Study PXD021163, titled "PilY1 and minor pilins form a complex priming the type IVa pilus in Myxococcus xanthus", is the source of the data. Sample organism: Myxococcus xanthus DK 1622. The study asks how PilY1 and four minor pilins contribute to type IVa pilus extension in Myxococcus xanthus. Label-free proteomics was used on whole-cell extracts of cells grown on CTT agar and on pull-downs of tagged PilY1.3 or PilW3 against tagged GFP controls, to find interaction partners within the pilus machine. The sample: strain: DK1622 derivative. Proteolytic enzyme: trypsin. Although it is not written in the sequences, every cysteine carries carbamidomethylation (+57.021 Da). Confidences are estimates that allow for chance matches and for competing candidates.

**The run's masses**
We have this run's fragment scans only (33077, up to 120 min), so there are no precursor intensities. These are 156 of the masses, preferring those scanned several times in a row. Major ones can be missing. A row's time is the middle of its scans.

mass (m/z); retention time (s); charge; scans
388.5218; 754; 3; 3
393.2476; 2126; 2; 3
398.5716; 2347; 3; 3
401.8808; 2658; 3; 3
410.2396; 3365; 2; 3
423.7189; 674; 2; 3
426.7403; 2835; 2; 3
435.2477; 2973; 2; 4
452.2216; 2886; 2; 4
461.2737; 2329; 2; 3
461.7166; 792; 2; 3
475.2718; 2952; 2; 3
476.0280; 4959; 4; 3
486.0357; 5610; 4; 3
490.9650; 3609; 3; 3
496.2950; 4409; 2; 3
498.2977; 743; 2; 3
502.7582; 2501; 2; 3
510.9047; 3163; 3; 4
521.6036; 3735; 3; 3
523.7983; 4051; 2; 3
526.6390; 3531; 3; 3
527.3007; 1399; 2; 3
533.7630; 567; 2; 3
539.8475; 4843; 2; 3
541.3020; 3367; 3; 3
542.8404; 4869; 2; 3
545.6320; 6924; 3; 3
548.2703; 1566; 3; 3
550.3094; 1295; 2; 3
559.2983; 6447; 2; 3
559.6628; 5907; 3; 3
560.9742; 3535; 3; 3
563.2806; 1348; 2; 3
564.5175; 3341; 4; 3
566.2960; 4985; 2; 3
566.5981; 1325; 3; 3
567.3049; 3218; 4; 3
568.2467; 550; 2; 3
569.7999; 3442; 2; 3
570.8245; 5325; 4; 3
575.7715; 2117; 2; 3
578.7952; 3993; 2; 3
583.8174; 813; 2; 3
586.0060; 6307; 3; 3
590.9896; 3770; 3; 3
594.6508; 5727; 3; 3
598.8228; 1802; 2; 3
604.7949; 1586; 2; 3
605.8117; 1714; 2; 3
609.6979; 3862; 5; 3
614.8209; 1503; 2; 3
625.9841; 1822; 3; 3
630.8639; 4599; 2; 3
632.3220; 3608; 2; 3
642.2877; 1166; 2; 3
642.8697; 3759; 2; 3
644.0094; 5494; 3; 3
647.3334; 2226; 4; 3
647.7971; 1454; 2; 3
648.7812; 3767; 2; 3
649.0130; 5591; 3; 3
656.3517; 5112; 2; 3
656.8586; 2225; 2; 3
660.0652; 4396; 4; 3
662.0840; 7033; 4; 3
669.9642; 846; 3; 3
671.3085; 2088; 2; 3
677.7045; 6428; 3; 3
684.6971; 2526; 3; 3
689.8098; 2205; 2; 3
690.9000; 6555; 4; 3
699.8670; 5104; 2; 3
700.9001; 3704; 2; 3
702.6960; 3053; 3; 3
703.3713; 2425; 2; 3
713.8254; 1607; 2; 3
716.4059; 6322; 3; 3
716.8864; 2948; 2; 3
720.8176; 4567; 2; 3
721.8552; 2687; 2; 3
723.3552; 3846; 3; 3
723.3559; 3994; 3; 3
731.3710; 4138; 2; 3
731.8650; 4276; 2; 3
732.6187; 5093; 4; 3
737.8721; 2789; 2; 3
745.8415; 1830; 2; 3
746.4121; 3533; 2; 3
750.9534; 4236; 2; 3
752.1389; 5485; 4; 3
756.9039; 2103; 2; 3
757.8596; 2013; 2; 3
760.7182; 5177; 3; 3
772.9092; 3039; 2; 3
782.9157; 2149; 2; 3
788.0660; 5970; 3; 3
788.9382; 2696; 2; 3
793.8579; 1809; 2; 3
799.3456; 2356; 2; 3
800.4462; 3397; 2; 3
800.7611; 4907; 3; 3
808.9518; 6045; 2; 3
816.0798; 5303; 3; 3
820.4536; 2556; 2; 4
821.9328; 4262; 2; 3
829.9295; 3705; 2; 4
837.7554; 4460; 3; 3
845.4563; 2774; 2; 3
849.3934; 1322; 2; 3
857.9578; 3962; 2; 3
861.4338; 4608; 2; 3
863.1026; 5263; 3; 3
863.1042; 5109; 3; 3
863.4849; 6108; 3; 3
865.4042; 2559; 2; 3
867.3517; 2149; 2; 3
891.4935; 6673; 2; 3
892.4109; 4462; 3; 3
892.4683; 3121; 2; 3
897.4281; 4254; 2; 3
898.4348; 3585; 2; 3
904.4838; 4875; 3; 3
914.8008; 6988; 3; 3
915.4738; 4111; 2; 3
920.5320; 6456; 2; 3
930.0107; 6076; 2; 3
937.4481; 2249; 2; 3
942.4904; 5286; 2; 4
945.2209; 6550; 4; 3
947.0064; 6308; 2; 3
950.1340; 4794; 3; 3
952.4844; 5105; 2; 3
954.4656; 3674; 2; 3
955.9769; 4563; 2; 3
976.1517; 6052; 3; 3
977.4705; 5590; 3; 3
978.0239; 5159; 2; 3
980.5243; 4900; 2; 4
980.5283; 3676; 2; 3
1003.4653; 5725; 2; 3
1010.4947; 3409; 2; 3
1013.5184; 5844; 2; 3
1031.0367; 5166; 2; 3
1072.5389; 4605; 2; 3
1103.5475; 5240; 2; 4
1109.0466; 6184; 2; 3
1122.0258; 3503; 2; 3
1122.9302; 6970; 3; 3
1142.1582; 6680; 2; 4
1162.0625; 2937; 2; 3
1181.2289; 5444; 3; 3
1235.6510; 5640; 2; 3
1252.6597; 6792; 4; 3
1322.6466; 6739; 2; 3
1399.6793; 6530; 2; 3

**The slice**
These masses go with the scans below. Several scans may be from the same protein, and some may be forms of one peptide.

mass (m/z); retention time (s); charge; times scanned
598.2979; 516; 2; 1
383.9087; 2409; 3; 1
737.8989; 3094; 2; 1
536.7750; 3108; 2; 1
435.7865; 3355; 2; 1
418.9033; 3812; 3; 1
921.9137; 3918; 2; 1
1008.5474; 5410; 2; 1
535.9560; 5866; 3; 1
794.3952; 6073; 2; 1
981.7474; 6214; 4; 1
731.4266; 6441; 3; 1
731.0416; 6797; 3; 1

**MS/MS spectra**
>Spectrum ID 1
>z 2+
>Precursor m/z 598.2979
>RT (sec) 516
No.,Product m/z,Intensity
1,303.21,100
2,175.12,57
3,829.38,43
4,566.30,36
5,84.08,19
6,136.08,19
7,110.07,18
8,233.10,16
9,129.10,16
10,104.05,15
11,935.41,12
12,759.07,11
Identified fragments: -
Candidate sequences: no reliable match

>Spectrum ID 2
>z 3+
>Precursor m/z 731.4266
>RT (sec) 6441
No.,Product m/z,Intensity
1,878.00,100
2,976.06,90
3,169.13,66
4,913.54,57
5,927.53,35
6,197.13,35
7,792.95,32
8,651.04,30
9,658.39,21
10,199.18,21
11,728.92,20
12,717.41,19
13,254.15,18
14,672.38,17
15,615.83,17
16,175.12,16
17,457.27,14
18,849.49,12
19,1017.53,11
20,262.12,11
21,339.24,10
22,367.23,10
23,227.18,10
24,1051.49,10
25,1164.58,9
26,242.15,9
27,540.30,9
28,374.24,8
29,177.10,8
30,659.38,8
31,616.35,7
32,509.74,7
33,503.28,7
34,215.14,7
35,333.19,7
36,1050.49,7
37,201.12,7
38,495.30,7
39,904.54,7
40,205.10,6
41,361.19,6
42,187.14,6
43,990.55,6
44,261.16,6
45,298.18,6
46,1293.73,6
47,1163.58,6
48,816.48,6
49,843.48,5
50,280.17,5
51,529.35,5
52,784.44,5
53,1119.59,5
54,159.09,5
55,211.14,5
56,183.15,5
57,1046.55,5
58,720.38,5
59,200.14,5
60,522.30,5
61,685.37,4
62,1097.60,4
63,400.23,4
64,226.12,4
Identified fragments:
- 175.12: y1
- 529.35: y5
- 658.39: y6
- 1017.53: y9
- 615.83: y11(2+)
- 672.38: y12(2+)
- 728.92: y13(2+)
- 792.95: y14(2+)
- 849.49: y15(2+)
- 878.00: y16(2+)
- 927.53: y17(2+)
- 976.06: y18(2+)
- 651.04: y18(3+)
- 242.15: b3
- 495.30: b6
- 784.44: y14-NH3(2+)
- 169.13: int PV-CO
- 183.15: int LP-CO
- 197.13: int PV
- 199.18: int IL-CO
- 211.14: int LP
- 227.18: int IL
- 254.15: int PVG
- 367.23: int GLPV
Candidate sequences:
1. AGLPVGLQILGRPFDEAGLLR: 0.99

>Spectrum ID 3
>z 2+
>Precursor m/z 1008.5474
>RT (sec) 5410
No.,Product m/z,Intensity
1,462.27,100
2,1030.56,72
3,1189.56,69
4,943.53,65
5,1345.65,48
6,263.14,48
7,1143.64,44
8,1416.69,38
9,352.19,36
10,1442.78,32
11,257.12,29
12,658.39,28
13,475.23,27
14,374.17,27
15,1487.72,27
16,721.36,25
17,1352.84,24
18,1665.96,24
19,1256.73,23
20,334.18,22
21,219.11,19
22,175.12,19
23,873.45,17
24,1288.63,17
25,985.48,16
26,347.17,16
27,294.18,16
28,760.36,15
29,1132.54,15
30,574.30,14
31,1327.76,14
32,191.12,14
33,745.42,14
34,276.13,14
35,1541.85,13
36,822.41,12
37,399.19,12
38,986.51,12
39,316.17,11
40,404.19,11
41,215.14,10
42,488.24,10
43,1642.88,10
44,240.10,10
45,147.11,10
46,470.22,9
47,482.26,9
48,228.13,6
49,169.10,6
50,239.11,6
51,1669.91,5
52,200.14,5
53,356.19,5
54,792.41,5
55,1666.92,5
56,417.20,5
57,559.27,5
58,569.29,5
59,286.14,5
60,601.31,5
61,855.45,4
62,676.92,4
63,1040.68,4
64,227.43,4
Identified fragments:
- 147.11: y1
- 294.18: y2
- 462.27: y4
- 658.39: y6
- 745.42: y7
- 943.53: y9
- 1030.56: y10
- 1143.64: y11
- 1256.73: y12
- 1327.76: y13
- 1442.78: y14
- 1541.85: y15
- 1669.91: y16
- 219.11: b2
- 347.17: b3
- 475.23: b4
- 574.30: b5
- 760.36: b7
- 873.45: b8
- 986.51: b9
- 855.45: b8-H2O
- 191.12: a2
- 169.10: int PA
- 200.14: int QV-CO
- 228.13: int QV
- 257.12: int QQ
- 276.13: int FQ
- 286.14: int VDA
- 316.17: int PAF
- 356.19: int QQV
- 404.19: int FQQ
- 482.26: int PTSPV
Candidate sequences:
1. AFQQVDALLSPTSPVPAFK: 0.99

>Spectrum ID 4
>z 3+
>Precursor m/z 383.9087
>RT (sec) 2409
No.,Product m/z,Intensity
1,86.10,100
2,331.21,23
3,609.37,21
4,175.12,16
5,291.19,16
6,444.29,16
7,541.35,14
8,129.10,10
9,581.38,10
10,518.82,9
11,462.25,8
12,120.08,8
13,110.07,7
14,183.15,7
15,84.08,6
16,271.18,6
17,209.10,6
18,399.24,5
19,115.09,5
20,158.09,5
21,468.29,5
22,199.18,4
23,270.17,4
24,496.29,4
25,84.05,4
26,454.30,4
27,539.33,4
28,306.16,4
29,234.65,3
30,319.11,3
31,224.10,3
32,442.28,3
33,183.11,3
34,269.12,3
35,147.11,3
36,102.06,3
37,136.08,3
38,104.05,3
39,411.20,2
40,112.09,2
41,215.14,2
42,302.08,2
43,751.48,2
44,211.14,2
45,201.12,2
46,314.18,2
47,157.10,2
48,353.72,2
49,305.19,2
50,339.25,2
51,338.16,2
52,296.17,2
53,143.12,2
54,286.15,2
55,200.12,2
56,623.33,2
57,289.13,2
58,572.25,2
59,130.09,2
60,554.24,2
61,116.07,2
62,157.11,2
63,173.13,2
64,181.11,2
Identified fragments:
- 175.12: y1
- 331.21: y3
- 444.29: y4
- 541.35: y5
- 271.18: y5(2+)
- 751.48: y7
- 454.30: y8(2+)
- 518.82: y9(2+)
- 399.24: b3
- 200.12: b3(2+)
- 496.29: b4
- 609.37: b5
- 305.19: b5(2+)
- 353.72: b6(2+)
- 157.11: y1-H2O
- 158.09: y1-NH3
- 314.18: y3-NH3
- 215.14: a2
- 468.29: a4
- 581.38: a5
- 129.10: int GV-CO
- 157.10: int GV
- 183.15: int PL-CO
- 211.14: int PL
- 286.15: int ER
- 84.05: imm E-H2O
- 86.10: imm L/I
- 102.06: imm E
- 112.09: imm R-NH3
Candidate sequences:
1. IERPLPLGVR: 0.99

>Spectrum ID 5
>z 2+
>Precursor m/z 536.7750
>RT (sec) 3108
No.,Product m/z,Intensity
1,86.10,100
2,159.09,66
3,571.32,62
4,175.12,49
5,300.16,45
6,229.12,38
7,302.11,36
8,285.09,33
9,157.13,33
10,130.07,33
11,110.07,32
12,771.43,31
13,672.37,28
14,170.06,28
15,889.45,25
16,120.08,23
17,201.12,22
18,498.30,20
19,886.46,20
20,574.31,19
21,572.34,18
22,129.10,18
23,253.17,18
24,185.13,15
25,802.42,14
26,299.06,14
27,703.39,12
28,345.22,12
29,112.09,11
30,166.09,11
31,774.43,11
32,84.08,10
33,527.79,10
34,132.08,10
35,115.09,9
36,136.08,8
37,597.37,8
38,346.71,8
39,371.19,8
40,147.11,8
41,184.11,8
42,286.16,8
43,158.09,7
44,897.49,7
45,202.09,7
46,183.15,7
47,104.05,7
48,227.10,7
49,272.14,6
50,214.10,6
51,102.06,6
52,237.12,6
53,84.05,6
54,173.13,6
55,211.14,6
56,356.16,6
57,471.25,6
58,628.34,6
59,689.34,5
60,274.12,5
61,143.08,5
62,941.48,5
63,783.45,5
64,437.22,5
Identified fragments:
- 175.12: y1
- 345.22: y3
- 571.32: y5
- 286.16: y5(2+)
- 672.37: y6
- 771.43: y7
- 886.46: y8
- 302.11: b2
- 158.09: y1-NH3
- 274.12: a2
- 300.16: int EIG
- 84.05: imm E-H2O
- 86.10: imm L/I
- 102.06: imm E
- 112.09: imm R-NH3
- 159.09: imm W
Candidate sequences:
1. WDVTPEIGR: 0.99

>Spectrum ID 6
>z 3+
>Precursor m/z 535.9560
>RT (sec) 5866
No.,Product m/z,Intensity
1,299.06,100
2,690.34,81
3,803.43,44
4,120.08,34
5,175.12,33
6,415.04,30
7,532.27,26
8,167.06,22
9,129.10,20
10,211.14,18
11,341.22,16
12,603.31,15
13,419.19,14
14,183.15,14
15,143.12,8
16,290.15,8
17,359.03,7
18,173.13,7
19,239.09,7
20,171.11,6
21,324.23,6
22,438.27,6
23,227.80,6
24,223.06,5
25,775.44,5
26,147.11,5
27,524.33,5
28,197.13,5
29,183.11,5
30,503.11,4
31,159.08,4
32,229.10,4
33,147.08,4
Identified fragments:
- 175.12: y1
- 290.15: y2
- 419.19: y3
- 532.27: y4
- 603.31: y5
- 690.34: b6
- 803.43: b7
- 183.11: b2-NH3
- 775.44: a7
- 143.12: int AV-CO
- 159.08: int SA
- 171.11: int AV
- 120.08: imm F
Candidate sequences:
1. KAVFDELISALEDR: 0.99

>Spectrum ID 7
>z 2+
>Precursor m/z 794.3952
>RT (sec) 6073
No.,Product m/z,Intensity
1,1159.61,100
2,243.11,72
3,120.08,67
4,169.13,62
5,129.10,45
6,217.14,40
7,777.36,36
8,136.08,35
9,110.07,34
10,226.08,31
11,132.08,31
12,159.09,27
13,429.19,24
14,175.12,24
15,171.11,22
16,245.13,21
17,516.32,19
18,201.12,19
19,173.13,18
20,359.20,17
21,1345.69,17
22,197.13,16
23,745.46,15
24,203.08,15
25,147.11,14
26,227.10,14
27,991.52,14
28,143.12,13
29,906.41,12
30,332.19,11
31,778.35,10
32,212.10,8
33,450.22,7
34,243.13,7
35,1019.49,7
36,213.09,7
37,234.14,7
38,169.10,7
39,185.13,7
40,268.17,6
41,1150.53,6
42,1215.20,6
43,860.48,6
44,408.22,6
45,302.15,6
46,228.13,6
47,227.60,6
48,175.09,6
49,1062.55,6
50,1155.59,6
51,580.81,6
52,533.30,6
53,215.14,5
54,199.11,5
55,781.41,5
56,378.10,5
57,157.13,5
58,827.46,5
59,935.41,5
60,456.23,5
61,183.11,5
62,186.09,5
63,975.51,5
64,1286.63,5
Identified fragments:
- 175.12: y1
- 533.30: y5
- 745.46: y7
- 860.48: y8
- 991.52: y9
- 1062.55: y10
- 1159.61: y11
- 1345.69: y12
- 243.11: b2
- 429.19: b3
- 226.08: b2-NH3
- 159.09: imm W
Candidate sequences:
1. NQWPAMDVLASLSR: 0.90

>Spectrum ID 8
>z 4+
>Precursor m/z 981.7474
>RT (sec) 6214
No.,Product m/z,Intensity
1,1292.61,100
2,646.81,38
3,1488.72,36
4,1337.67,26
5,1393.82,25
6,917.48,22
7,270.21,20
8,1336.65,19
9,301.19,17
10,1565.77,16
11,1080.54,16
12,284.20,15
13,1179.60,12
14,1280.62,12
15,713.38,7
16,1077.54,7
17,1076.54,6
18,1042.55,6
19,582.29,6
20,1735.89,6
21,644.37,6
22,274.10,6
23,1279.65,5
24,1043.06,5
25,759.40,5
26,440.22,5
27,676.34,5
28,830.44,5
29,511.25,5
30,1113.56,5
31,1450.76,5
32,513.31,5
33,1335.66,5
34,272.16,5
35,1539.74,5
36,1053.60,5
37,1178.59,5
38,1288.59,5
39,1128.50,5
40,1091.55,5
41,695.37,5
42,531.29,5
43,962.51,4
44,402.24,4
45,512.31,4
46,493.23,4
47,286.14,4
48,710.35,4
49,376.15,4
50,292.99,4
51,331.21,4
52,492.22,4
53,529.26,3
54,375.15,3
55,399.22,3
Identified fragments:
- 331.21: y3
- 402.24: y4
- 531.29: y5
- 644.37: y6
- 759.40: y7
- 830.44: y8
- 1080.54: y10
- 1292.61: y12
- 646.81: y12(2+)
- 1488.72: y14
- 272.16: b3
- 529.26: b6
- 713.38: b8
- 1053.60: b11
- 1393.82: b14
- 440.22: b5-H2O
- 511.25: b6-H2O
- 582.29: b7-H2O
- 695.37: b8-H2O
- 274.10: int SAD
- 284.20: int VIA
- 286.14: int VAD
- 375.15: int DATS
- 376.15: int PDY
Candidate sequences:
1. TVADAAALLQVIARPDAQDATSADAPVPDYSADLEAGVR: 0.90

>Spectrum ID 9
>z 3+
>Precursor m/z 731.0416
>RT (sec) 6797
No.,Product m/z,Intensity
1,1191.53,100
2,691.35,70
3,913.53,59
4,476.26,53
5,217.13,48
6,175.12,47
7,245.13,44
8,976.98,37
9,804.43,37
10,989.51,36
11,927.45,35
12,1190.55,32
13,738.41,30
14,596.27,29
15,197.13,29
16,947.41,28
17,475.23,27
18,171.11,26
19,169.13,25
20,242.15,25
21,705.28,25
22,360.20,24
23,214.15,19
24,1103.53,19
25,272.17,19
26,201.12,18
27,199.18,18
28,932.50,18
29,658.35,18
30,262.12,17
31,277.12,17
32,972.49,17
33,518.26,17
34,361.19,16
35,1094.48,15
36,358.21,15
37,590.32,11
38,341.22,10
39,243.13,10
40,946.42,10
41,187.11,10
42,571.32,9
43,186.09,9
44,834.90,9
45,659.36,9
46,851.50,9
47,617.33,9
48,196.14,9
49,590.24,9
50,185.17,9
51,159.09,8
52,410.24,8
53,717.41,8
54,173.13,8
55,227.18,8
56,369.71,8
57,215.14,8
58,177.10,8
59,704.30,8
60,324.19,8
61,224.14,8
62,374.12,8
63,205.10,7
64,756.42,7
Identified fragments:
- 175.12: y1
- 476.26: y4
- 691.35: y6
- 804.43: y7
- 932.50: y8
- 989.51: y9
- 171.11: b2
- 242.15: b3
- 518.26: b5
- 617.33: b6
- 1103.53: b10
- 972.49: y9-NH3
- 224.14: b3-H2O
- 214.15: a3
- 374.12: int EED
Candidate sequences:
1. VAAFEVLEEDVGQLTNPGFR: 0.99

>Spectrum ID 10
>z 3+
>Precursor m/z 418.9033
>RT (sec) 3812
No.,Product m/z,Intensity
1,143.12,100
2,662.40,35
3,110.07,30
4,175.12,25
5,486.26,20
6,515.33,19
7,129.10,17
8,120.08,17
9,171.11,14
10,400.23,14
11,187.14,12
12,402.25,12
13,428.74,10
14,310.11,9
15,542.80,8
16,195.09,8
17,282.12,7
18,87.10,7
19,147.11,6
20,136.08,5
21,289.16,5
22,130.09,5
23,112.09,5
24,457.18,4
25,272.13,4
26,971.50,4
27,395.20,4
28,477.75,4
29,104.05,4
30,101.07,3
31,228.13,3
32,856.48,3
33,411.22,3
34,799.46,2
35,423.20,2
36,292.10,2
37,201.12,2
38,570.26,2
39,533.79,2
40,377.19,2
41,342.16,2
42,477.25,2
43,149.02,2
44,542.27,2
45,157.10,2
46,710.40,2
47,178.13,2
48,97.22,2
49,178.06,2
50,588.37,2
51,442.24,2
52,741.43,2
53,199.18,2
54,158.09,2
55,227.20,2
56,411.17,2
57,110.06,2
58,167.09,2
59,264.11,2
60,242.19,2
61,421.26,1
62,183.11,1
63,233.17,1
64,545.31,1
Identified fragments:
- 175.12: y1
- 289.16: y2
- 402.25: y3
- 515.33: y4
- 662.40: y5
- 799.46: y6
- 400.23: y6(2+)
- 856.48: y7
- 428.74: y7(2+)
- 971.50: y8
- 486.26: y8(2+)
- 542.80: y9(2+)
- 171.11: b2
- 158.09: y1-NH3
- 272.13: y2-NH3
- 477.25: y8-H2O(2+)
- 477.75: y8-NH3(2+)
- 533.79: y9-H2O(2+)
- 143.12: a2
- 167.09: int GH-CO
- 195.09: int GH
- 228.13: int LN
- 310.11: int DGH
- 342.16: int GHF
- 423.20: int LDGH
- 457.18: int DGHF
- 110.07: imm H
- 112.09: imm R-NH3
- 120.08: imm F
Candidate sequences:
1. GILDGHFILNR: 0.99

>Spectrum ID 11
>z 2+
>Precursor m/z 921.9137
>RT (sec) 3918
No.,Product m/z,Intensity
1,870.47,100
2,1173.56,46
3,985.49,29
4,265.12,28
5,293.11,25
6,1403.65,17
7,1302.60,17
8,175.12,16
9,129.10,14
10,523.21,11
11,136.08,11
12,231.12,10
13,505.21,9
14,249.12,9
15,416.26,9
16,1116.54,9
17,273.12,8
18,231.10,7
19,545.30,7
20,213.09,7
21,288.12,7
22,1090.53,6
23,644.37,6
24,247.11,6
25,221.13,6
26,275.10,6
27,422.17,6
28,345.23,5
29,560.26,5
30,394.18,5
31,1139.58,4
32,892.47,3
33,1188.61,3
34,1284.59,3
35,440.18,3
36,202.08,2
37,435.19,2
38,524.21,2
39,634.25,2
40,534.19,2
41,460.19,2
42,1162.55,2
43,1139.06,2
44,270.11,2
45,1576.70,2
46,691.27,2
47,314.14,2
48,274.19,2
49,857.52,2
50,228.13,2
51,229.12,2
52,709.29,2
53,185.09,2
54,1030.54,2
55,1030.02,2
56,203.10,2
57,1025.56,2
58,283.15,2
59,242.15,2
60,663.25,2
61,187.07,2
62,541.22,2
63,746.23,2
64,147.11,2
Identified fragments:
- 175.12: y1
- 274.19: y2
- 345.23: y3
- 416.26: y4
- 545.30: y5
- 644.37: y6
- 870.47: y8
- 985.49: y9
- 1116.54: y10
- 1173.56: y11
- 1302.60: y12
- 1403.65: y13
- 293.11: b2
- 440.18: b3
- 541.22: b4
- 1284.59: y12-H2O
- 275.10: b2-H2O
- 422.17: b3-H2O
- 523.21: b4-H2O
- 709.29: b6-H2O
- 265.12: a2
- 185.09: int DP-CO
- 187.07: int EG
- 203.10: int TE-CO
- 213.09: int DP
- 221.13: int FT-CO
- 229.12: int EV
- 231.10: int TE
- 242.15: int AAV
- 249.12: int FT
- 270.11: int TEG-H2O
- 288.12: int TEG
- 435.19: int FTEG
- 136.08: imm Y
Candidate sequences:
1. EYFTEGMDPEVEAAVR: 0.99

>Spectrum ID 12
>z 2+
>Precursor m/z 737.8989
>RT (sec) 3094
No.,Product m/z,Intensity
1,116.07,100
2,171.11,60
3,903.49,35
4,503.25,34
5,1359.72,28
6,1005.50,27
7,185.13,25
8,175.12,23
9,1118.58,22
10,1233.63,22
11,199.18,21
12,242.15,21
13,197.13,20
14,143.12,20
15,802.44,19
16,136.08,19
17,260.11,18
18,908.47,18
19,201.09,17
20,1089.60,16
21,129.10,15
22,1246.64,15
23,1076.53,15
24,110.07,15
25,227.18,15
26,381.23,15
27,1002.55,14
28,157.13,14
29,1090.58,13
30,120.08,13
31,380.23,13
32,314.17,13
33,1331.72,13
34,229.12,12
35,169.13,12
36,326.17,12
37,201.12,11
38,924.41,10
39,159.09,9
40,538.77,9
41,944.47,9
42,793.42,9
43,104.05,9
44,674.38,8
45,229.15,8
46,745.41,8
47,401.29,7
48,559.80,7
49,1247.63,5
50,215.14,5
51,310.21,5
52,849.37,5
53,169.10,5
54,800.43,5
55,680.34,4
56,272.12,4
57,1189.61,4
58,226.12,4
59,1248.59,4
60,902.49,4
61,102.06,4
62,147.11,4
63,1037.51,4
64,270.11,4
Identified fragments:
- 116.07: y1
- 229.15: y2
- 908.47: y8
- 1037.51: y9
- 1233.63: y11
- 171.11: b2
- 242.15: b3
- 1246.64: b12
- 1359.72: b13
- 793.42: y7-H2O
- 1118.58: y10-H2O
- 559.80: y10-H2O(2+)
- 802.44: b8-H2O
- 143.12: a2
- 314.17: int EAL
- 326.17: int PVE
- 680.34: int PRPEEA
- 102.06: imm E
Candidate sequences:
1. VAAPVEPRPEEALP: 0.90

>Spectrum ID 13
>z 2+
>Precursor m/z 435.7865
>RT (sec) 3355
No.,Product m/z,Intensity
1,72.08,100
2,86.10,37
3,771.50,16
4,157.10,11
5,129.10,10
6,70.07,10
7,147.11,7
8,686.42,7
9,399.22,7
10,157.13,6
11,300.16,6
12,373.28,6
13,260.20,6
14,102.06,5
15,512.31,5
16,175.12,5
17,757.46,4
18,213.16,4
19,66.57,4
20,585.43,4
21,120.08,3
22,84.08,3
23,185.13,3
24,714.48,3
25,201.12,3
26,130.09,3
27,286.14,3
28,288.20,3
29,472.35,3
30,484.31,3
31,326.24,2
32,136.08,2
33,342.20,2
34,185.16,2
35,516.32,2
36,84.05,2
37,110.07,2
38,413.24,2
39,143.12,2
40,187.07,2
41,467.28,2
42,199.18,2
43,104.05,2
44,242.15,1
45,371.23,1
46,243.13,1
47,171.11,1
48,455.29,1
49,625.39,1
Identified fragments:
- 147.11: y1
- 260.20: y2
- 373.28: y3
- 472.35: y4
- 585.43: y5
- 714.48: y6
- 771.50: y7
- 157.10: b2
- 286.14: b3
- 399.22: b4
- 130.09: y1-NH3
- 129.10: a2
- 371.23: a4
- 185.16: int LV-CO
- 187.07: int GE
- 213.16: int LV
- 243.13: int EL
- 300.16: int GEL
- 326.24: int LVL
- 342.20: int ELV
- 455.29: int ELVL
- 72.08: imm V
- 84.05: imm E-H2O
- 84.08: imm K-NH3
- 86.10: imm L/I
- 102.06: imm E
Candidate sequences:
1. VGELVLIK: 0.99
Probably mixed in: LAGLEVLR (2+), giving y1 175.12, b2 185.13, b3 242.15, y2 288.20, y4 516.32, y6 686.42, y7 757.46

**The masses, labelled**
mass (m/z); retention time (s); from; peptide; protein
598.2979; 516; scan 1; unlabelled; -
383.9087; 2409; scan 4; IERPLPLGVR; Type 3 secretion system ATPase (Q1D9L1)
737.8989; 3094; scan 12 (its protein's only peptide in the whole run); VAAPVEPRPEEALP; acp (rests on one peptide)
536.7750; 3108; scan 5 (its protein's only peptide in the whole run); WDVTPEIGR; Uncharacterized protein (Q1DE95) (rests on one peptide)
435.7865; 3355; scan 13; VGELVLIK; Type 3 secretion system ATPase (Q1D9L1)
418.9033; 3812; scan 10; GILDGHFILNR; Type 3 secretion system ATPase (Q1D9L1)
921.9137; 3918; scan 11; EYFTEGMDPEVEAAVR; gatA
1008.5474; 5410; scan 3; AFQQVDALLSPTSPVPAFK; gatA
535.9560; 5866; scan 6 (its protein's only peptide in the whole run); KAVFDELISALEDR; Uncharacterized protein (Q1DFM9) (rests on one peptide)
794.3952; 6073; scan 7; NQWPAMDVLASLSR; Type 3 secretion system ATPase (Q1D9L1)
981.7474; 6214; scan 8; TVADAAALLQVIARPDAQDATSADAPVPDYSADLEAGVR; gatA
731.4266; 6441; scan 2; AGLPVGLQILGRPFDEAGLLR; gatA
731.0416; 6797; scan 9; VAAFEVLEEDVGQLTNPGFR; FHA/GAF domain protein (Q1CY30)

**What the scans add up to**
- Scans 2, 3, 8 and 11: 4 peptides of Glutamyl-tRNA(Gln) amidotransferase subunit A (gatA, Q1DCA3). These scans cover residues 219-257, 266-281, 392-410 and 448-468 of its 486 residues.
- Scans 4, 7, 10 and 13: 4 peptides of Type 3 secretion system ATPase (MXAN_2442, Q1D9L1). These scans cover residues 41-48, 139-148, 327-337 and 343-356 of its 437 residues.